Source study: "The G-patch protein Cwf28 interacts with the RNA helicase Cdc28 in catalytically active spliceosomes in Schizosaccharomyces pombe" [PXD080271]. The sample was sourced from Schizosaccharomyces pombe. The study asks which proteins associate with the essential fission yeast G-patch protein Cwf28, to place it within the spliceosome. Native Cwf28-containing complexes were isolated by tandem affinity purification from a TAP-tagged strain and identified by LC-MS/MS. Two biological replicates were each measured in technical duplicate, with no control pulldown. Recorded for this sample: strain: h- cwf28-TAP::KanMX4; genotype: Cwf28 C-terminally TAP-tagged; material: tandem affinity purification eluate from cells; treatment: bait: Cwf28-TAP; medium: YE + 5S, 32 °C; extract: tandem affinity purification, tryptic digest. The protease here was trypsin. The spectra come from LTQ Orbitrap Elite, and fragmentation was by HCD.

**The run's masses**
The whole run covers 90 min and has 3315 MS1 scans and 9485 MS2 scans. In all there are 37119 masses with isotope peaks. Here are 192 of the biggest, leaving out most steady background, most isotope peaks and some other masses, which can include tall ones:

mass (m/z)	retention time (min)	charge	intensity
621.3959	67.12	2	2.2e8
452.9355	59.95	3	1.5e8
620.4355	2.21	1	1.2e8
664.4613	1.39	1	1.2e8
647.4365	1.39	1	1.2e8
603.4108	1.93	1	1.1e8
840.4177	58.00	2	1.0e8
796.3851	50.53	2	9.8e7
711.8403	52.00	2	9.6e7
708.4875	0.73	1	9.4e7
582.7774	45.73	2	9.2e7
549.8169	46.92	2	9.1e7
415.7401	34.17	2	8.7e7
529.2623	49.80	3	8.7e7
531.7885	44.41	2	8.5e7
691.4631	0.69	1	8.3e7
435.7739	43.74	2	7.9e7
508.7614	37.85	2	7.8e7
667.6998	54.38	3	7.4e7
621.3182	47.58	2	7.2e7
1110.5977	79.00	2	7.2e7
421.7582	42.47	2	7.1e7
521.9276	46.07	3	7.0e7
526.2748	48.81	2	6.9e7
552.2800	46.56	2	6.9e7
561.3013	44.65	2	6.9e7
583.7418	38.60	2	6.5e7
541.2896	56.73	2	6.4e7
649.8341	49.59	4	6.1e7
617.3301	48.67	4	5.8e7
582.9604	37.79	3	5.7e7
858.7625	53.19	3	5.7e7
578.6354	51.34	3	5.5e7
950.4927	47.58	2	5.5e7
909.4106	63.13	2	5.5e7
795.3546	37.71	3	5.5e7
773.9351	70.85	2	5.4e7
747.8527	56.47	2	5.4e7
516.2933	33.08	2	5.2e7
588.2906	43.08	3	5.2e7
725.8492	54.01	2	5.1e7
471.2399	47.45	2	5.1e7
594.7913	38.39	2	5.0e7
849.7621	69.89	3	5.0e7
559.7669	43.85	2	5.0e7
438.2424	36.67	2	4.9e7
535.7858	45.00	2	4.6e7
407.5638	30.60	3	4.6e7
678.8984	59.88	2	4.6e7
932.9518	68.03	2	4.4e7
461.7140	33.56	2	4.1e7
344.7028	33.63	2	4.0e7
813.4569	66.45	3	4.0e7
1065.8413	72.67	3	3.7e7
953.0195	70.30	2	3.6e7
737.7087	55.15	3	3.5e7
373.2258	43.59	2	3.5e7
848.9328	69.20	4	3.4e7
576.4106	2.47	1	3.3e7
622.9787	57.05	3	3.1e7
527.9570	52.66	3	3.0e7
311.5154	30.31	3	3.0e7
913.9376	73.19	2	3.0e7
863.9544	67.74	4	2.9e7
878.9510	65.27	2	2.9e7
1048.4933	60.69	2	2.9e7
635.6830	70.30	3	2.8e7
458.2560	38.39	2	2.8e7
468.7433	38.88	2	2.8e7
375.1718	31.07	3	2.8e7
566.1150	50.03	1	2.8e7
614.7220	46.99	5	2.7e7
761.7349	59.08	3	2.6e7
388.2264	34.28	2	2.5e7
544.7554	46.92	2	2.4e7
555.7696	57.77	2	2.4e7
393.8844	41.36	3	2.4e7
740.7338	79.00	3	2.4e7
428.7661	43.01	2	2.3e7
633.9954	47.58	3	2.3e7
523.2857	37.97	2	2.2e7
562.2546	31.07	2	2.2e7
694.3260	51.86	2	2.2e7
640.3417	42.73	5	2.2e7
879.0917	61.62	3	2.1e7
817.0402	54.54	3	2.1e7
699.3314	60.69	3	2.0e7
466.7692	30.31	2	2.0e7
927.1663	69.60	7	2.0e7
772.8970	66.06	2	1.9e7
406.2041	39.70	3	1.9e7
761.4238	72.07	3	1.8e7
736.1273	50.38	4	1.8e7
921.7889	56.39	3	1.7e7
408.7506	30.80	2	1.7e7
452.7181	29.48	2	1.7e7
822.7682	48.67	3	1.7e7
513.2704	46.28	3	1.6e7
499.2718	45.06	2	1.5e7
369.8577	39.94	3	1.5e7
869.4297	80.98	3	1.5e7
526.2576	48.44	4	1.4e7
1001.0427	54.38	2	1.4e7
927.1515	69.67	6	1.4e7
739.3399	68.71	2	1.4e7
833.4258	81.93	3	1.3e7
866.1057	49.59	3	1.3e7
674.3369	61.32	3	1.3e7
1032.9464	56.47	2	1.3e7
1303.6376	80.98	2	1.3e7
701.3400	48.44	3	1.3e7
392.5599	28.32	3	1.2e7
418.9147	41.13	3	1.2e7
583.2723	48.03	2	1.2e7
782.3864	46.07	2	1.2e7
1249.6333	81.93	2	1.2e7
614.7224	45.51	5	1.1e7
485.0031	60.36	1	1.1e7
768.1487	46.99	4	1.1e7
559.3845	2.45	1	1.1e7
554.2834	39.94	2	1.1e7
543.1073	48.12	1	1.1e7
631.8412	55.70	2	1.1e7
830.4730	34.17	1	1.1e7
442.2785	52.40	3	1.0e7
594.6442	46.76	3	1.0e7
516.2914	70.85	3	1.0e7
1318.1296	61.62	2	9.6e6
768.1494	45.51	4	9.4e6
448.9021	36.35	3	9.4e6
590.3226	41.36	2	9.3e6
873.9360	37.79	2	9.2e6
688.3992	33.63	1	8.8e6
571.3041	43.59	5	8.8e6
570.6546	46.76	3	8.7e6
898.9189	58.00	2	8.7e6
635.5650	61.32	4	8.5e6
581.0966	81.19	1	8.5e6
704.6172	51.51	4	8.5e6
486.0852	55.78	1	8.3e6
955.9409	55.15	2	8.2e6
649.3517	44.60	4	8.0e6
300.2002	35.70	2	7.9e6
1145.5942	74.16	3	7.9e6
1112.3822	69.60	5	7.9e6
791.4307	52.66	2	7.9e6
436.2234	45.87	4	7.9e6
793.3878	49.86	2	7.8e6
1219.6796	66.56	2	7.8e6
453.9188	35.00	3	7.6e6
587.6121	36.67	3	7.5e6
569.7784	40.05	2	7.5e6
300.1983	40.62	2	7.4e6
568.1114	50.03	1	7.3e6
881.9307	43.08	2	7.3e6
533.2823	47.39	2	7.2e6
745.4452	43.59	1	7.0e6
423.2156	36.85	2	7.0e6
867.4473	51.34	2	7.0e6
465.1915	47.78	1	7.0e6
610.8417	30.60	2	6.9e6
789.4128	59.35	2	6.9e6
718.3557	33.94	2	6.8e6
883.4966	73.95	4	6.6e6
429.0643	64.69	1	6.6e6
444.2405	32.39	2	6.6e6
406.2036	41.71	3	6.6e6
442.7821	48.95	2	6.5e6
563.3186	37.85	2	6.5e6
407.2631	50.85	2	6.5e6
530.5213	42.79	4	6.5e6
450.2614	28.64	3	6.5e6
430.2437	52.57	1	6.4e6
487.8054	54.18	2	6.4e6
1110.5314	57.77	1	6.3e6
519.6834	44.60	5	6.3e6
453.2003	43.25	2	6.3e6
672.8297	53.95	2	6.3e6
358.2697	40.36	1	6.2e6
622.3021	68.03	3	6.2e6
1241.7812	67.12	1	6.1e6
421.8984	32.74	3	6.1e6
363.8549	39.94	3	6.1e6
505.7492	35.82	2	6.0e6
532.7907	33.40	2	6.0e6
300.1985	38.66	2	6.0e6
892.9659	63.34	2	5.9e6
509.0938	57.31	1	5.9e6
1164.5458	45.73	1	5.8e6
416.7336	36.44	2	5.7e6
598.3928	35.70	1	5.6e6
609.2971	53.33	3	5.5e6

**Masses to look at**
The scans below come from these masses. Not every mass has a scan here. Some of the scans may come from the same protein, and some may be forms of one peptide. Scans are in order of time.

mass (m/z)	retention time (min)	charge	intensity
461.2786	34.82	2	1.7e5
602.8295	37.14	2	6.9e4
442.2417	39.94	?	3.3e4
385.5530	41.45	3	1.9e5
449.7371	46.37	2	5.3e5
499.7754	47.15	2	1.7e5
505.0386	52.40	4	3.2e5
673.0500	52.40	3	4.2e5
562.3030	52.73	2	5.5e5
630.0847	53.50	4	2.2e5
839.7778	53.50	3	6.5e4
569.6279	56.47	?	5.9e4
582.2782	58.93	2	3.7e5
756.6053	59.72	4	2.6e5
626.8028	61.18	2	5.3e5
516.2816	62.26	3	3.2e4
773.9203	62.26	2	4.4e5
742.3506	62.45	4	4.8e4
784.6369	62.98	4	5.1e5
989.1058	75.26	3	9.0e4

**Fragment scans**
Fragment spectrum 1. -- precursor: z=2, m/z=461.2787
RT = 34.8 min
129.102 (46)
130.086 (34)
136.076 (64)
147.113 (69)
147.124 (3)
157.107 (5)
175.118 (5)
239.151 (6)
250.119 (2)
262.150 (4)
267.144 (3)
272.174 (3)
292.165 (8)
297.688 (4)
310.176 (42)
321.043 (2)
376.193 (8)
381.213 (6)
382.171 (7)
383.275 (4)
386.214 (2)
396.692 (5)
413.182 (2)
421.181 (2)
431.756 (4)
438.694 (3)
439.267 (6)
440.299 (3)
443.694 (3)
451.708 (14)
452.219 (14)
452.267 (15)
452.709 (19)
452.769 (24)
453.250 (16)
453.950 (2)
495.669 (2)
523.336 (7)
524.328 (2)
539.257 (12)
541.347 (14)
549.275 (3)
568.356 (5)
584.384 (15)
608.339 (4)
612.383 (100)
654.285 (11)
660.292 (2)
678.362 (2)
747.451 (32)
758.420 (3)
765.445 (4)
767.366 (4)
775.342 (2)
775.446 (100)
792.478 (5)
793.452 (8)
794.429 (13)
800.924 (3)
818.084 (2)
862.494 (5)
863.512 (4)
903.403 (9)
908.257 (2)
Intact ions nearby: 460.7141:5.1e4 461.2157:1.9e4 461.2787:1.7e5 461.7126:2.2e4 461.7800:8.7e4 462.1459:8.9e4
Ions assigned: 147.113 [y1 +K]; 310.176 [y2 +Y]; 381.213 [y3 +A]; 765.445 [y7]; 383.275 [b3 +RLL]; 440.299 [b4 +G]; 541.347 [b5 +T]; 612.383 [b6 +A]; 775.446 [b7 +Y]; 129.102 [y1-H2O]; 130.086 [y1-NH3]; 292.165 [y2-H2O]; 523.336 [b5-H2O]; 297.688 [b6-H2O²⁺]; 758.420 [b7-NH3]; 584.384 [a6]; 747.451 [a7]; 452.769 [parent-NH3²⁺]; 136.076 [immonium Y]
Possible identities:
  RLLGTAYK, secure, 99%
Protein: Small ribosomal subunit protein uS12A (rps23, P0CT75)

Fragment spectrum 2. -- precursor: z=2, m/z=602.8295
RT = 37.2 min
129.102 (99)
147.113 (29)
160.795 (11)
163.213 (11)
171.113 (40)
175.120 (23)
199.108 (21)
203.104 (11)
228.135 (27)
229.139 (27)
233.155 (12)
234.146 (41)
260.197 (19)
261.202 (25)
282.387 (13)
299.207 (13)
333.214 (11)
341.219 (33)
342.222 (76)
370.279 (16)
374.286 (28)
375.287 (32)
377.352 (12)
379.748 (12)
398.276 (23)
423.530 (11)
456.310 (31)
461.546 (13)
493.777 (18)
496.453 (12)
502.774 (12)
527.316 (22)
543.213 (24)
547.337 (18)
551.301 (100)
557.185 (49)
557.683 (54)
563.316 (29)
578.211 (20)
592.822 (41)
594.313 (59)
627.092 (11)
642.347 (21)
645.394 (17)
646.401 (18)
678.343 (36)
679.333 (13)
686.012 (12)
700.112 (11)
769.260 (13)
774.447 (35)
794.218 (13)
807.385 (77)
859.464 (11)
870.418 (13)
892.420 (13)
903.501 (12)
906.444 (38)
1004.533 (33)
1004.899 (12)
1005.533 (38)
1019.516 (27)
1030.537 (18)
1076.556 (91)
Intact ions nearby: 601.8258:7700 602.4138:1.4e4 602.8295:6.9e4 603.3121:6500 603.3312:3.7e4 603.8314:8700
Ions assigned: 175.120 [y1 +R]; 563.316 [y5]; 678.343 [y6 +D]; 807.385 [y7 +E]; 906.444 [y8 +V]; 1076.556 [y10 +GL]; 299.207 [b3 +KGL]; 398.276 [b4 +V]; 527.316 [b5 +E]; 642.347 [b6 +D]; 1030.537 [b10]; 370.279 [a4]; 594.313 [parent-NH3²⁺]
Possible identities:
  KGLVEDVSTTR, secure, 99%
Protein: Pre-mRNA-splicing factor cwf10 (cwf10, O94316)

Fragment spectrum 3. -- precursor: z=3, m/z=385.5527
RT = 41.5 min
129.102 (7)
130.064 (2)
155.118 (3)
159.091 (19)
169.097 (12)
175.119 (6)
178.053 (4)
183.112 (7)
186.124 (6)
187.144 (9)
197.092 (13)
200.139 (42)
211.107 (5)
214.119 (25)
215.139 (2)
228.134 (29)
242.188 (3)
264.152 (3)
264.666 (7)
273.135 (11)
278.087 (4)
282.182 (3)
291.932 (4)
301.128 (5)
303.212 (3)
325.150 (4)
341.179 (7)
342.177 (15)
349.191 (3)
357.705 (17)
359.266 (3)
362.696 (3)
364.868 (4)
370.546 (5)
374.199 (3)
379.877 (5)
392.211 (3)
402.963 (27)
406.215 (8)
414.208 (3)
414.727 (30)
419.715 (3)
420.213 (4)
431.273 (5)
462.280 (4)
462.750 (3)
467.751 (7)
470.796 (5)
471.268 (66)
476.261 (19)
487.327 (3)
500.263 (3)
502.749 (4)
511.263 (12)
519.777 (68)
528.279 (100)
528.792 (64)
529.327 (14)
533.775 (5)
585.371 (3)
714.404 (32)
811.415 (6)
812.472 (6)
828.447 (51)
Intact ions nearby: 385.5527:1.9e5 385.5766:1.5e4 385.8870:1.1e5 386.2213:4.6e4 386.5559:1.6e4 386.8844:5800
Ions assigned: 175.119 [y1 +R]; 303.212 [y2 +K]; 431.273 [y3 +Q]; 264.666 [y4²⁺ +P]; 714.404 [y5 +W]; 357.705 [y5²⁺]; 828.447 [y6 +N]; 414.727 [y6²⁺]; 471.268 [y7²⁺ +I]; 214.119 [b2 +VN]; 349.191 [y5-NH3²⁺]; 811.415 [y6-NH3]; 406.215 [y6-NH3²⁺]; 519.777 [y8-NH3²⁺]; 197.092 [b2-NH3]; 186.124 [a2]; 379.877 [parent-NH3³⁺]; 200.139 [int NI-CO]; 228.134 [int NI]; 273.135 [int NW-CO]; 301.128 [int NW]; 342.177 [int NIN]; 511.263 [int INWP]; 159.091 [immonium W]
Possible identities:
  VNINWPQKR, secure, 99%
Protein: Pre-mRNA-splicing factor cwf10 (cwf10, O94316)

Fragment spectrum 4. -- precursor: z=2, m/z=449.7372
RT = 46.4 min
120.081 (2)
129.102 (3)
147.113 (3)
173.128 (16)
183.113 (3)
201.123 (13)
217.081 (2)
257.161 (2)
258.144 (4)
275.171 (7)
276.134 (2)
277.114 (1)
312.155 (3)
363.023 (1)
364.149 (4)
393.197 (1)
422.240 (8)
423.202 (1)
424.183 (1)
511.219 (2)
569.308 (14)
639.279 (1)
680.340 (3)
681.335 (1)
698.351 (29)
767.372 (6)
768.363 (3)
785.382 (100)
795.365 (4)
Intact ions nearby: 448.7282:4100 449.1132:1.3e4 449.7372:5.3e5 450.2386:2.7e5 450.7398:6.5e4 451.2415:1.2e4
Ions assigned: 147.113 [y1 +K]; 275.171 [y2 +Q]; 422.240 [y3 +F]; 569.308 [y4 +F]; 698.351 [y5 +E]; 785.382 [y6 +S]; 393.197 [y6²⁺]; 201.123 [b2 +IS]; 129.102 [y1-H2O]; 257.161 [y2-H2O]; 258.144 [y2-NH3]; 680.340 [y5-H2O]; 767.372 [y6-H2O]; 768.363 [y6-NH3]; 183.113 [b2-H2O]; 312.155 [b3-H2O]; 173.128 [a2]; 217.081 [int SE]; 276.134 [int FQ]; 364.149 [int SEF]; 423.202 [int FFQ]; 511.219 [int SEFF]; 120.081 [immonium F]
Possible identities:
  ISEFFQK, secure, 99%
Protein: Pre-mRNA-splicing factor cwf10 (cwf10, O94316)

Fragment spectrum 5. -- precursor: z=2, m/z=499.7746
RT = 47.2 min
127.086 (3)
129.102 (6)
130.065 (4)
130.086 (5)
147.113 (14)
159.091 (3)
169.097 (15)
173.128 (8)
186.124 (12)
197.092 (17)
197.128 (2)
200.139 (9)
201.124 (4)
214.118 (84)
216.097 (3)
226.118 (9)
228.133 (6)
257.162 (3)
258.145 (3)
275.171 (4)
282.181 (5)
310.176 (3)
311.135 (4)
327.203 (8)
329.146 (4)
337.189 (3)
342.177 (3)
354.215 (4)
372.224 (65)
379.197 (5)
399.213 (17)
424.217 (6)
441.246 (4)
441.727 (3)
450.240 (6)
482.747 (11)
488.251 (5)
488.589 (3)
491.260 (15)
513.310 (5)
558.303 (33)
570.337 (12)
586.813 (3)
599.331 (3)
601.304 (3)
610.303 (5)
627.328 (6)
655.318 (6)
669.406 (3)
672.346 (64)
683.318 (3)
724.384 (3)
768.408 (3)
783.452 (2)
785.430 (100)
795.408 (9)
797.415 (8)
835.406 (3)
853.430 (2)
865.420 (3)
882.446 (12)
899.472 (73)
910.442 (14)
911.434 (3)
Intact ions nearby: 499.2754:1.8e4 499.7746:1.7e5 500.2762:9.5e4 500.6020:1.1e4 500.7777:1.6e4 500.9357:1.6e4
Compared with scan 3, the neutral mass is about 156.10 Da lighter. Recurring here: that scan's b2. Shifted by that mass: scan 3's y2 to 147.113 (y1 here), y3 to 275.171 (y2 here), y5 to 558.303 (y4 here), y6 to 672.346 (y5 here).
Ions assigned: 147.113 [y1 +K]; 275.171 [y2 +Q]; 372.224 [y3 +P]; 558.303 [y4 +W]; 672.346 [y5 +N]; 785.430 [y6 +I]; 899.472 [y7 +N]; 450.240 [y7²⁺]; 214.118 [b2 +VN]; 327.203 [b3 +I]; 441.246 [b4 +N]; 627.328 [b5 +W]; 724.384 [b6 +P]; 129.102 [y1-H2O]; 130.086 [y1-NH3]; 257.162 [y2-H2O]; 258.145 [y2-NH3]; 354.215 [y3-H2O]; 655.318 [y5-NH3]; 768.408 [y6-NH3]; 882.446 [y7-NH3]; 441.727 [y7-NH3²⁺]; 197.092 [b2-NH3]; 310.176 [b3-NH3]; 424.217 [b4-NH3]; 610.303 [b5-NH3]; 835.406 [b7-NH3]; 186.124 [a2]; 599.331 [a5]; 491.260 [parent-NH3²⁺]; 200.139 [int NI-CO]; 226.118 [int PQ]; 228.133 [int NI]; 342.177 [int NIN]; 159.091 [immonium W]
Possible identities:
  VNINWPQK, secure, 99%
Protein: Pre-mRNA-splicing factor cwf10 (cwf10, O94316)

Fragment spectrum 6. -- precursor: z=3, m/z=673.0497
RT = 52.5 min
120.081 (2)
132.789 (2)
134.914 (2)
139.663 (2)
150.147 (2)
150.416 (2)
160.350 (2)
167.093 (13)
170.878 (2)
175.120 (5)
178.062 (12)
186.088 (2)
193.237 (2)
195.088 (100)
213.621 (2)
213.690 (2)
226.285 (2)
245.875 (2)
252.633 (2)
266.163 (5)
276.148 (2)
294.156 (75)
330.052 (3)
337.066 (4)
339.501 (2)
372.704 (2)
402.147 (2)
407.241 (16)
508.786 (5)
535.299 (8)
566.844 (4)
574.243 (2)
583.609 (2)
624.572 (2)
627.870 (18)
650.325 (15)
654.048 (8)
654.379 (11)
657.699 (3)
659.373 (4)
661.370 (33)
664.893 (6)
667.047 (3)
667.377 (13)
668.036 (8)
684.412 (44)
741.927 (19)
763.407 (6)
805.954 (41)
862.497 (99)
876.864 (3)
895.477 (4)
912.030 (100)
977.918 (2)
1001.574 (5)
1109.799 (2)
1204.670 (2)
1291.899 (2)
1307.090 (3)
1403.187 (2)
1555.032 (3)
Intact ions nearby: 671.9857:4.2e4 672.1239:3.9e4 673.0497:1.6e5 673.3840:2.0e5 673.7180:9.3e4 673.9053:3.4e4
Ions assigned: 175.120 [y1 +R]; 1001.574 [y9]; 627.870 [y11²⁺ +PR]; 684.412 [y12²⁺ +I]; 741.927 [y13²⁺ +D]; 805.954 [y14²⁺ +Q]; 862.497 [y15²⁺ +L]; 912.030 [y16²⁺ +V]; 195.088 [b2 +GH]; 294.156 [b3 +V]; 407.241 [b4 +L]; 535.299 [b5 +Q]; 650.325 [b6 +D]; 763.407 [b7 +I]; 508.786 [b9²⁺ +PR]; 276.148 [b3-H2O]; 167.093 [a2]; 266.163 [a3]; 667.047 [parent-H2O³⁺]; 667.377 [parent-NH3³⁺]
Possible identities:
  GHVLQDIPRPGSPLYLVR, probable, 90%
Protein: Pre-mRNA-splicing factor cwf10 (cwf10, O94316)

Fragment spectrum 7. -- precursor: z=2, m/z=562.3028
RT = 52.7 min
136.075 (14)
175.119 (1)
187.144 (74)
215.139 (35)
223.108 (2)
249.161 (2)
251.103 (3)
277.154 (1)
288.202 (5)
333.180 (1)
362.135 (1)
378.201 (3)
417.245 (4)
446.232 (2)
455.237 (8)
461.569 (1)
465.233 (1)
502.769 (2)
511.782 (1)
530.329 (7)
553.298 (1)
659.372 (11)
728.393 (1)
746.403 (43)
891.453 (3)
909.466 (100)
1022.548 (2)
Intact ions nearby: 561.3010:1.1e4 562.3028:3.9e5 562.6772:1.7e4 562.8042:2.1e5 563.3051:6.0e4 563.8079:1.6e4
Ions assigned: 175.119 [y1 +R]; 288.202 [y2 +I]; 417.245 [y3 +E]; 530.329 [y4 +I]; 659.372 [y5 +E]; 746.403 [y6 +S]; 909.466 [y7 +Y]; 455.237 [y7²⁺]; 1022.548 [y8 +L]; 511.782 [y8²⁺]; 215.139 [b2 +TL]; 378.201 [b3 +Y]; 465.233 [b4 +S]; 728.393 [y6-H2O]; 891.453 [y7-H2O]; 446.232 [y7-H2O²⁺]; 502.769 [y8-H2O²⁺]; 187.144 [a2]; 553.298 [parent-H2O²⁺]; 223.108 [int YS-CO]; 249.161 [int LY-CO]; 251.103 [int YS]; 277.154 [int LY]; 136.075 [immonium Y]
Possible identities:
  TLYSEIEIR, secure, 99%
Protein: Pre-mRNA-splicing factor cwf10 (cwf10, O94316)

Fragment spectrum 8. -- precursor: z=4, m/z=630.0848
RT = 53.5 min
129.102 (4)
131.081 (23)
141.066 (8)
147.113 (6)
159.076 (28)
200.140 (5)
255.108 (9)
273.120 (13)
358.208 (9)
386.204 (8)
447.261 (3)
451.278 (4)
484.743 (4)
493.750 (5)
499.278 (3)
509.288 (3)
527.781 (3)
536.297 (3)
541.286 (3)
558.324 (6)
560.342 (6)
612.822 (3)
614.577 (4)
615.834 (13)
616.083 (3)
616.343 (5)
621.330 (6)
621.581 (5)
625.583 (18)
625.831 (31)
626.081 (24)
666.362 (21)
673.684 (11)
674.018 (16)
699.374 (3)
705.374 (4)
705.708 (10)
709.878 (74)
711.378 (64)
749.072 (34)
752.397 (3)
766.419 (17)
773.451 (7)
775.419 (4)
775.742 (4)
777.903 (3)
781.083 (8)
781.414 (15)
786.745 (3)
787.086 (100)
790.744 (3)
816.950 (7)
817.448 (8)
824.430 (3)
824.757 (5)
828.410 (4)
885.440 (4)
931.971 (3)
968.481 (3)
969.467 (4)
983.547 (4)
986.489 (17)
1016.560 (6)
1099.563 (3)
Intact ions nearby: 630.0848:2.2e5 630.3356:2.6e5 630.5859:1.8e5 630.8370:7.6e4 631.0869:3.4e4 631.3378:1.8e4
Ions assigned: 147.113 [y1 +K]; 447.261 [y4 +NSV]; 560.342 [y5 +L]; 773.451 [y7 +NV]; 451.278 [y8²⁺ +K]; 558.324 [y10²⁺ +VD]; 615.834 [y11²⁺ +D]; 666.362 [y12²⁺ +T]; 709.878 [y13²⁺ +S]; 766.419 [y14²⁺ +L]; 816.950 [y15²⁺ +T]; 931.971 [y17²⁺ +DD]; 673.684 [y18³⁺ +R]; 711.378 [y19³⁺ +L]; 749.072 [y20³⁺ +I]; 787.086 [y21³⁺ +N]; 159.076 [b2 +GT]; 273.120 [b3 +N]; 386.204 [b4 +I]; 885.440 [b8]; 986.489 [b9 +T]; 493.750 [b9²⁺]; 129.102 [y1-H2O]; 141.066 [b2-H2O]; 255.108 [b3-H2O]; 968.481 [b9-H2O]; 969.467 [b9-NH3]; 484.743 [b9-H2O²⁺]; 541.286 [b10-H2O²⁺]; 131.081 [a2]; 358.208 [a4]; 625.583 [parent-H2O⁴⁺]; 625.831 [parent-NH3⁴⁺]; 626.081 [parent-NH3⁴⁺ M+1]; 674.018 [y18³⁺ M+1]; 817.448 [y15²⁺ M+1]
Possible identities:
  GTNILRDDTLSTDVDKNVLNSVK, secure, 99%
Protein: Pre-mRNA-splicing factor cwf10 (cwf10, O94316)

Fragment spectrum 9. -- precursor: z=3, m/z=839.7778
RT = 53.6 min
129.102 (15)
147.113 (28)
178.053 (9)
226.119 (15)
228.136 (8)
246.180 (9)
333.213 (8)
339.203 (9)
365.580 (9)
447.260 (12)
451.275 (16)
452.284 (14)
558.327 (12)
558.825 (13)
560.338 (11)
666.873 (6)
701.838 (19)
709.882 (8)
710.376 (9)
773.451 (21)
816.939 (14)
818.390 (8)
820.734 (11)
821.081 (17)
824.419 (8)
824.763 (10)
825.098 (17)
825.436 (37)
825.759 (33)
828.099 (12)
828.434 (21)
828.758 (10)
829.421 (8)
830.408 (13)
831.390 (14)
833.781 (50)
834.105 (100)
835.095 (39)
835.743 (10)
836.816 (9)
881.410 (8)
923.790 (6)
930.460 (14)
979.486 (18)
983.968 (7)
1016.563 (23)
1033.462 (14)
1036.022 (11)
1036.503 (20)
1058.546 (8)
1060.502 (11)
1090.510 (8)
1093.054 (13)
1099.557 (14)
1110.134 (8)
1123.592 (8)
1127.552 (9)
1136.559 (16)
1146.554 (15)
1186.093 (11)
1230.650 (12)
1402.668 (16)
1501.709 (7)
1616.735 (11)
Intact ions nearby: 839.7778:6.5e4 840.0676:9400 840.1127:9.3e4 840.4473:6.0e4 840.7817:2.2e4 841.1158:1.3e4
Same neutral mass as scan 8, at another charge and at about the same time. The peaks in common include scan 8's y1, y4, y5, y7, y8²⁺, y10²⁺, y13²⁺ and y15²⁺.
Ions assigned: 147.113 [y1 +K]; 246.180 [y2 +V]; 333.213 [y3 +S]; 447.260 [y4 +N]; 560.338 [y5 +L]; 773.451 [y7 +NV]; 451.275 [y8²⁺ +K]; 1016.563 [y9 +D]; 558.327 [y10²⁺ +V]; 1230.650 [y11 +D]; 709.882 [y13²⁺ +ST]; 816.939 [y15²⁺ +TL]; 1099.557 [b10]; 1402.668 [b13 +STD]; 701.838 [b13²⁺]; 1616.735 [b15 +VD]; 979.486 [b18²⁺ +KNV]; 1036.022 [b19²⁺ +L]; 1093.054 [b20²⁺ +N]; 1136.559 [b21²⁺ +S]; 1186.093 [b22²⁺ +V]; 129.102 [y1-H2O]; 1127.552 [b21-H2O²⁺]; 833.781 [parent-H2O³⁺]; 834.105 [parent-NH3³⁺]; 558.825 [y10²⁺ M+1]
Possible identities:
  GTNILRDDTLSTDVDKNVLNSVK, secure, 99%
Protein: Pre-mRNA-splicing factor cwf10 (cwf10, O94316)

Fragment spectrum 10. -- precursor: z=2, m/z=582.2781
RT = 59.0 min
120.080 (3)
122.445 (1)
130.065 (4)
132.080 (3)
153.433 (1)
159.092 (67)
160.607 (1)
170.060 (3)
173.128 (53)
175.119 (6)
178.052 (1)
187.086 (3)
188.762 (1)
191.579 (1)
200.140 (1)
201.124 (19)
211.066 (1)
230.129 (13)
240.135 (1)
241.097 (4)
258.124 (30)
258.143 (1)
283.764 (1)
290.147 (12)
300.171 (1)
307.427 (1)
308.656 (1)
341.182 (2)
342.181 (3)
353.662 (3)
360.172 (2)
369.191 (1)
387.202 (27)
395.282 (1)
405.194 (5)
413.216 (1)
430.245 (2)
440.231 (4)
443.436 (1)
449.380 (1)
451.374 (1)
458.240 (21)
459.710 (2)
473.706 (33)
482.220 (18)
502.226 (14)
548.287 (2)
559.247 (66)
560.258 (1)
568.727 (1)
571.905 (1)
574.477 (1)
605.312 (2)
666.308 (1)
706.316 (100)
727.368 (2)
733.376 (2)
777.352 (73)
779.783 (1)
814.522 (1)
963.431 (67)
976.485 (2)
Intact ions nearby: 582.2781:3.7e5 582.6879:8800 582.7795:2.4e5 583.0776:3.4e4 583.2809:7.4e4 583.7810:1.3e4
Ions assigned: 175.119 [y1 +R]; 290.147 [y2 +D]; 502.226 [y4 +PD]; 559.247 [y5 +G]; 706.316 [y6 +F]; 353.662 [y6²⁺]; 777.352 [y7 +A]; 963.431 [y8 +W]; 482.220 [y8²⁺]; 201.124 [b2 +SI]; 387.202 [b3 +W]; 458.240 [b4 +A]; 605.312 [b5 +F]; 473.706 [y8-NH3²⁺]; 369.191 [b3-H2O]; 440.231 [b4-H2O]; 173.128 [a2]; 430.245 [a4]; 230.129 [int WA-CO]; 258.124 [int WA]; 300.171 [int IW]; 405.194 [int WAF]; 120.080 [immonium F]; 159.092 [immonium W]
Possible identities:
  SIWAFGPDDR, secure, 99%
Protein: Pre-mRNA-splicing factor cwf10 (cwf10, O94316)

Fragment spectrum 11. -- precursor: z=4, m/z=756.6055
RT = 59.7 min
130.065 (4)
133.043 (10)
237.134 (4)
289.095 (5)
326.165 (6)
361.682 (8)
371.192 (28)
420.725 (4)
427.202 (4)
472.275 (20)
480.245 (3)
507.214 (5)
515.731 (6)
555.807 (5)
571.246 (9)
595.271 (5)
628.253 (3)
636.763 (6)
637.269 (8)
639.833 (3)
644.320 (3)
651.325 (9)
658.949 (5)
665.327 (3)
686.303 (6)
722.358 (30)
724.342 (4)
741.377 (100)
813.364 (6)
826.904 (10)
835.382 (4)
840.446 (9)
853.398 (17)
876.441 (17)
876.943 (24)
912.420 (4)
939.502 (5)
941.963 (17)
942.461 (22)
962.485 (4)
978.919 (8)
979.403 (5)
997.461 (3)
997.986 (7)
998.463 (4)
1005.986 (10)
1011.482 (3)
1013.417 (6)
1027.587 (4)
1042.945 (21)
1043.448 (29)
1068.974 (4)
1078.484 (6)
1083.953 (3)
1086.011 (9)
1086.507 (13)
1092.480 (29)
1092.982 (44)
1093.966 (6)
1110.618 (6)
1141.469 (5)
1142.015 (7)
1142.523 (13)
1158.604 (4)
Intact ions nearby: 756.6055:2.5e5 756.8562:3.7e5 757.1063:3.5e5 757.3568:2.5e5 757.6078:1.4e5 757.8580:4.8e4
Ions assigned: 472.275 [y4]; 644.320 [y6 +GD]; 741.377 [y7 +P]; 371.192 [y7²⁺]; 840.446 [y8 +V]; 420.725 [y8²⁺]; 939.502 [y9 +V]; 826.904 [y14²⁺]; 876.441 [y15²⁺ +V]; 941.963 [y16²⁺ +M]; 1005.986 [y17²⁺ +Q]; 1086.011 [y18²⁺ +C(+57.02)]; 724.342 [y18³⁺]; 237.134 [b2 +VH]; 651.325 [b6]; 326.165 [b6²⁺]; 722.358 [b7 +A]; 361.682 [b7²⁺]; 853.398 [b8 +M]; 427.202 [b8²⁺]; 1013.417 [b9 +C(+57.02)]; 507.214 [b9²⁺]; 571.246 [b10²⁺ +Q]; 636.763 [b11²⁺ +M]; 686.303 [b12²⁺ +V]; 978.919 [b16²⁺]; 1042.945 [b17²⁺ +Q]; 1092.480 [b18²⁺ +V]; 1142.015 [b19²⁺ +V]; 1142.523 [y19-H2O²⁺]; 835.382 [b8-H2O]; 628.253 [b11-NH3²⁺]; 289.095 [int C(+57.02)Q]; 480.245 [int PGDPL]; 595.271 [int PGDPLD]; 133.043 [immonium C(cam)]; 637.269 [b11²⁺ M+1]; 876.943 [y15²⁺ M+1]; 942.461 [y16²⁺ M+1]; 1043.448 [b17²⁺ M+1]; 1086.507 [y18²⁺ M+1]; 1092.982 [b18²⁺ M+1]
Possible identities:
  VHTQGQAMC(+57.02)QMVFDHWQVVPGDPLDK, secure, 99%
Protein: Pre-mRNA-splicing factor cwf10 (cwf10, O94316)

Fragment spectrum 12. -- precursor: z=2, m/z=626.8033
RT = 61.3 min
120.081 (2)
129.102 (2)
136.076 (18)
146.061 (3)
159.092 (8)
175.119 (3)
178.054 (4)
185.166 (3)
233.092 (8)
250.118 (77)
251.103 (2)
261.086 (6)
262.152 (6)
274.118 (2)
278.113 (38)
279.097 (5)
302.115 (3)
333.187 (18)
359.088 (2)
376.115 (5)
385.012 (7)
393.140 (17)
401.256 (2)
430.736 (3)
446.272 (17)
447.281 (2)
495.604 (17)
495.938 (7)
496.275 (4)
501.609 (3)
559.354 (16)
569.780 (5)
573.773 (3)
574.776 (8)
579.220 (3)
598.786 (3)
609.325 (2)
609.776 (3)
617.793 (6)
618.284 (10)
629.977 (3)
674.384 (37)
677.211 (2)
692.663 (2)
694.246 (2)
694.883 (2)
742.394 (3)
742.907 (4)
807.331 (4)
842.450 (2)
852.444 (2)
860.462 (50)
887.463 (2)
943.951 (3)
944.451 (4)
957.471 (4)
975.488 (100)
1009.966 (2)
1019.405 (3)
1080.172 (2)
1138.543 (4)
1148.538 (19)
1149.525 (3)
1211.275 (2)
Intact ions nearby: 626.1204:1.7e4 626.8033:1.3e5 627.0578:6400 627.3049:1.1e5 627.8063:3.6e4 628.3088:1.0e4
Ions assigned: 175.119 [y1 +R]; 262.152 [y2 +S]; 333.187 [y3 +A]; 446.272 [y4 +L]; 559.354 [y5 +L]; 674.384 [y6 +D]; 860.462 [y7 +W]; 430.736 [y7²⁺]; 975.488 [y8 +D]; 1138.543 [y9 +Y]; 569.780 [y9²⁺]; 278.113 [b2 +NY]; 393.140 [b3 +D]; 579.220 [b4 +W]; 694.246 [b5 +D]; 807.331 [b6 +L]; 842.450 [y7-H2O]; 957.471 [y8-H2O]; 261.086 [b2-NH3]; 376.115 [b3-NH3]; 250.118 [a2]; 617.793 [parent-H2O²⁺]; 618.284 [parent-NH3²⁺]; 251.103 [int YD-CO]; 274.118 [int DW-CO]; 279.097 [int YD]; 302.115 [int DW]; 136.076 [immonium Y]; 159.092 [immonium W]
Possible identities:
  NYDWDLLASR, secure, 99%
Protein: Pre-mRNA-splicing factor cwf10 (cwf10, O94316)

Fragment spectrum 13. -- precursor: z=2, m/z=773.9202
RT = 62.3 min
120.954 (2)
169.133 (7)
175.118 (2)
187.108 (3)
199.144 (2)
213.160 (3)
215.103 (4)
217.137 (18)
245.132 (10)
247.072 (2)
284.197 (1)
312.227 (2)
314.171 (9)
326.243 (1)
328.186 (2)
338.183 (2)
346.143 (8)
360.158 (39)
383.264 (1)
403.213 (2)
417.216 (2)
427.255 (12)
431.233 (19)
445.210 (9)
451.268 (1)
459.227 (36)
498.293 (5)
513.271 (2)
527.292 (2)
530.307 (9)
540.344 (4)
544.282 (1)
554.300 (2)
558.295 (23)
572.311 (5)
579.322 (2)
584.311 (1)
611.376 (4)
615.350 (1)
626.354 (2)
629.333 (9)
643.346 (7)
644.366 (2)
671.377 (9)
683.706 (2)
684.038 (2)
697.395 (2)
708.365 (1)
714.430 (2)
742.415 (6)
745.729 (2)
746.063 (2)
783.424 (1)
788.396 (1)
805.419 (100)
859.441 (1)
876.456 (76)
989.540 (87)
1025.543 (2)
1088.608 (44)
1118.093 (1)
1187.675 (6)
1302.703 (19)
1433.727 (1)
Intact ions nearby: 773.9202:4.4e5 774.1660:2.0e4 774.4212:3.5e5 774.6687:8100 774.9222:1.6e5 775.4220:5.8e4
Ions assigned: 175.118 [y1 +R]; 338.183 [y2 +Y]; 451.268 [y3 +I]; 579.322 [y4 +Q]; 708.365 [y5 +E]; 805.419 [y6 +P]; 403.213 [y6²⁺]; 876.456 [y7 +A]; 989.540 [y8 +L]; 1088.608 [y9 +V]; 1187.675 [y10 +V]; 1302.703 [y11 +D]; 245.132 [b2 +LM]; 360.158 [b3 +D]; 459.227 [b4 +V]; 558.295 [b5 +V]; 671.377 [b6 +L]; 742.415 [b7 +A]; 788.396 [y6-NH3]; 643.346 [y11-NH3²⁺]; 217.137 [a2]; 431.233 [a4]; 187.108 [int DV-CO]; 199.144 [int VV]; 213.160 [int VL]; 215.103 [int DV]; 247.072 [int MD]; 284.197 [int VLA]; 312.227 [int VVL]; 314.171 [int DVV]; 346.143 [int MDV]; 383.264 [int VVLA]; 427.255 [int DVVL]; 445.210 [int MDVV]
Possible identities:
  LMDVVLAPEQIYR, secure, 99%
Protein: Pre-mRNA-splicing factor cwf10 (cwf10, O94316)

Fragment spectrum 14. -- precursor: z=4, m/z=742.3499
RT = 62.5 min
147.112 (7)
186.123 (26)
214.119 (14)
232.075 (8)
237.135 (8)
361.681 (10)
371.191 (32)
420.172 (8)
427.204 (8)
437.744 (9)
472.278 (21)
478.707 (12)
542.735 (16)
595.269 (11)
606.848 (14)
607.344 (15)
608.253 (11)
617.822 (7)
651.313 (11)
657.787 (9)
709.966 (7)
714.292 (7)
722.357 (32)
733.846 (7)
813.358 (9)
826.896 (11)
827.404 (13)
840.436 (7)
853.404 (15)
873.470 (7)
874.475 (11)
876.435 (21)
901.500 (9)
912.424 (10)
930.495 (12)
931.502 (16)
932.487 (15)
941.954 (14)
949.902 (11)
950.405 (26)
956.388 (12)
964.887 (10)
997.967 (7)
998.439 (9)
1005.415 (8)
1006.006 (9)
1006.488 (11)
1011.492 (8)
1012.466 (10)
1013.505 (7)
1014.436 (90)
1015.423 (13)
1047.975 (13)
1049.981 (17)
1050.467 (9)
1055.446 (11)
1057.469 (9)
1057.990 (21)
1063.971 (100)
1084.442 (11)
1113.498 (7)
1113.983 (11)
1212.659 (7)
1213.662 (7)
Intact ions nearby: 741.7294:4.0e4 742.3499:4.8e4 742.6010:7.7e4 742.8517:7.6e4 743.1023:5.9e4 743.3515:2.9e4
Relative to scan 11, this peptide measures about 57.02 Da lighter. Recurring here: scan 11's b8²⁺, y4, y7²⁺, y8, y14²⁺, y15²⁺, y16²⁺ and y17²⁺. Shifted by that mass, divided by the ion's charge: that scan's b9²⁺ to 478.707, b10²⁺ to 542.735, b11²⁺ to 608.253, b12²⁺ to 657.787, b16²⁺ to 950.405.
Ions assigned: 147.112 [y1 +K]; 472.278 [y4 +PLD]; 371.191 [y7²⁺ +PGD]; 840.436 [y8 +V]; 826.896 [y14²⁺]; 876.435 [y15²⁺ +V]; 941.954 [y16²⁺ +M]; 1006.006 [y17²⁺ +Q]; 237.135 [b2 +VH]; 651.313 [b6]; 722.357 [b7 +A]; 361.681 [b7²⁺]; 853.404 [b8 +M]; 427.204 [b8²⁺]; 478.707 [b9²⁺ +C]; 542.735 [b10²⁺ +Q]; 608.253 [b11²⁺ +M]; 657.787 [b12²⁺ +V]; 950.405 [b16²⁺]; 1014.436 [b17²⁺ +Q]; 1063.971 [b18²⁺ +V]; 1113.498 [b19²⁺ +V]; 1005.415 [b17-H2O²⁺]; 1055.446 [b18-NH3²⁺]; 232.075 [int CQ]; 595.269 [int PGDPLD]; 827.404 [y14²⁺ M+1]
Possible identities:
  VHTQGQAMCQMVFDHWQVVPGDPLDK, secure, 99%
Protein: Pre-mRNA-splicing factor cwf10 (cwf10, O94316)

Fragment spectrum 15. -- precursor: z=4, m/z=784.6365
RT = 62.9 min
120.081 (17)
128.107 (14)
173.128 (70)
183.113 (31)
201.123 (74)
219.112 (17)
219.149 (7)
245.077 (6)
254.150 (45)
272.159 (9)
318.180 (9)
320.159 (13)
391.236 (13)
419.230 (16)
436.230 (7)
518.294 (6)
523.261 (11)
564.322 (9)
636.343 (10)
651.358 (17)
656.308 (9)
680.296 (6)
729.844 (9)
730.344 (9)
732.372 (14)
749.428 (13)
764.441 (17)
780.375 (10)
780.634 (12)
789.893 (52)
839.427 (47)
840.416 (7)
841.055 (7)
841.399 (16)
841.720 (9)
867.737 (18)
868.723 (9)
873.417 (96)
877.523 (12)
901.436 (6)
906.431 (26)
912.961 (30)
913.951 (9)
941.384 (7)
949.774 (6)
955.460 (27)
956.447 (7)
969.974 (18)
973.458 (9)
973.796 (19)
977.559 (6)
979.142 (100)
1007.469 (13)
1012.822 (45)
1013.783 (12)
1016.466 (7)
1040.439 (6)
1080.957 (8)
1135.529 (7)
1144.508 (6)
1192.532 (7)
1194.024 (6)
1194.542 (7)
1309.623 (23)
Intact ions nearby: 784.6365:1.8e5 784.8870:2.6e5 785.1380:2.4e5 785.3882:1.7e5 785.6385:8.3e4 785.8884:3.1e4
Ions assigned: 564.322 [y5]; 651.358 [y6 +S]; 764.441 [y7 +L]; 877.523 [y8 +L]; 732.372 [y13²⁺]; 789.893 [y14²⁺ +D]; 839.427 [y15²⁺ +V]; 912.961 [y16²⁺ +F]; 969.974 [y17²⁺ +N]; 841.055 [y22³⁺]; 1309.623 [y23²⁺ +P]; 873.417 [y23³⁺]; 906.431 [y24³⁺ +V]; 955.460 [y25³⁺ +F]; 979.142 [y26³⁺ +A]; 1012.822 [y27³⁺ +T]; 201.123 [b2 +VT]; 272.159 [b3 +A]; 419.230 [b4 +F]; 518.294 [b5 +V]; 656.308 [b12²⁺]; 729.844 [b13²⁺ +F]; 183.113 [b2-H2O]; 254.150 [b3-H2O]; 173.128 [a2]; 391.236 [a4]; 780.375 [parent-NH3⁴⁺]; 219.112 [int AF]; 245.077 [int DE]; 318.180 [int AFV]; 320.159 [int TAF]; 120.081 [immonium F]; 730.344 [b13²⁺ M+1]
Possible identities:
  VTAFVPHDGC(+57.02)LNFVDENDEVLLSGFGRK, secure, 98%
Protein: Small ribosomal subunit protein uS12A (rps23, P0CT75)

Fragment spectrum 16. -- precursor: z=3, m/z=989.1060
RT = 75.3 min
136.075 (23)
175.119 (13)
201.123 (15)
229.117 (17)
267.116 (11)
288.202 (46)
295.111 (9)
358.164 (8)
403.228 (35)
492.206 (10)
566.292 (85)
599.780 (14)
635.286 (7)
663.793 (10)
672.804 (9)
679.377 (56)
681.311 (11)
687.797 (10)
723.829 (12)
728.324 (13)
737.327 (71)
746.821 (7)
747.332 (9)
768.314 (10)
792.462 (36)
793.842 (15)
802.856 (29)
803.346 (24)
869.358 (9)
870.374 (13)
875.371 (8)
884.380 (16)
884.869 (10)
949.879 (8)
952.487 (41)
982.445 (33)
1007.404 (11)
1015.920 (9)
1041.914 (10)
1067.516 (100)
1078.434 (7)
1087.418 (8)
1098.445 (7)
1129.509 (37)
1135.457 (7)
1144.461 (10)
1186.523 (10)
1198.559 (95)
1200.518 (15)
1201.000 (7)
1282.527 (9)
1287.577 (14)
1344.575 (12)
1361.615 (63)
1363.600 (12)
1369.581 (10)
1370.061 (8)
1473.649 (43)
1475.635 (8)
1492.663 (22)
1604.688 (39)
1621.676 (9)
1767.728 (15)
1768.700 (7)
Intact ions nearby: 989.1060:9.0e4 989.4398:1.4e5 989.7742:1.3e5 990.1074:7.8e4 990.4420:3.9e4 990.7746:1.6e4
Ions assigned: 175.119 [y1 +R]; 288.202 [y2 +L]; 403.228 [y3 +D]; 566.292 [y4 +Y]; 679.377 [y5 +L]; 792.462 [y6 +L]; 952.487 [y7 +C(+57.02)]; 1067.516 [y8 +D]; 1198.559 [y9 +M]; 599.780 [y9²⁺]; 1361.615 [y10 +Y]; 681.311 [y10²⁺]; 1492.663 [y11 +M]; 746.821 [y11²⁺]; 1621.676 [y12 +E]; 229.117 [b2 +VE]; 358.164 [b3 +E]; 768.314 [b7]; 869.358 [b8 +T]; 982.445 [b9 +I]; 1129.509 [b10 +F]; 1186.523 [b11 +G]; 1287.577 [b12 +T]; 672.804 [b13²⁺ +G]; 1473.649 [b14 +E]; 737.327 [b14²⁺]; 1604.688 [b15 +M]; 802.856 [b15²⁺]; 1767.728 [b16 +Y]; 884.380 [b16²⁺]; 1007.404 [b18²⁺ +MD]; 1087.418 [b19²⁺ +C(+57.02)]; 1200.518 [b21²⁺ +LL]; 1344.575 [y10-NH3]; 1475.635 [y11-NH3]; 635.286 [b12-H2O²⁺]; 663.793 [b13-H2O²⁺]; 728.324 [b14-H2O²⁺]; 793.842 [b15-H2O²⁺]; 875.371 [b16-H2O²⁺]; 1078.434 [b19-H2O²⁺]; 201.123 [a2]; 267.116 [int MY-CO]; 295.111 [int MY]; 136.075 [immonium Y]
Possible identities:
  VEESGEHTIFGTGEMYMDC(+57.02)LLYDLR, secure, 99%
Protein: Pre-mRNA-splicing factor cwf10 (cwf10, O94316)

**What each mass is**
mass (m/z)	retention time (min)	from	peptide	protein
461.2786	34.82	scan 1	RLLGTAYK	rps23
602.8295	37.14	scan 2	KGLVEDVSTTR	cwf10
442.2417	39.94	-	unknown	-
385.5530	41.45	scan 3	VNINWPQKR	cwf10
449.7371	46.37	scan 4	ISEFFQK	cwf10
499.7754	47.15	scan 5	VNINWPQK	cwf10
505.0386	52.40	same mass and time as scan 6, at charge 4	GHVLQDIPRPGSPLYLVR	cwf10
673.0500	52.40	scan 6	GHVLQDIPRPGSPLYLVR	cwf10
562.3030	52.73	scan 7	TLYSEIEIR	cwf10
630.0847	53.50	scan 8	GTNILRDDTLSTDVDKNVLNSVK	cwf10
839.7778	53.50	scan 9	GTNILRDDTLSTDVDKNVLNSVK	cwf10
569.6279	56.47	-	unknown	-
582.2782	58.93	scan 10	SIWAFGPDDR	cwf10
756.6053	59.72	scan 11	VHTQGQAMC(+57.02)QMVFDHWQVVPGDPLDK	cwf10
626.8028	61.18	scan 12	NYDWDLLASR	cwf10
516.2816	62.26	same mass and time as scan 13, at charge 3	LMDVVLAPEQIYR	cwf10
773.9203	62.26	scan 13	LMDVVLAPEQIYR	cwf10
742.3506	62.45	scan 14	VHTQGQAMCQMVFDHWQVVPGDPLDK	cwf10
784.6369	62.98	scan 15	VTAFVPHDGC(+57.02)LNFVDENDEVLLSGFGRK	rps23
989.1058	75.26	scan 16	VEESGEHTIFGTGEMYMDC(+57.02)LLYDLR	cwf10

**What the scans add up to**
- Scans 1 and 15: 2 peptides of Small ribosomal subunit protein uS12A (rps23, P0CT75). These scans cover residues 30-37 and 81-108 of its 143 residues.
- Scans 2, 3, 4, 5, 6, 7, 8, 9, 10, 11, 12, 13, 14 and 16: 12 peptides of Pre-mRNA-splicing factor cwf10 (cwf10, O94316). These scans cover residues 635-668, 719-777, 805-817, 869-886, 903-928 and 955-965 of its 984 residues.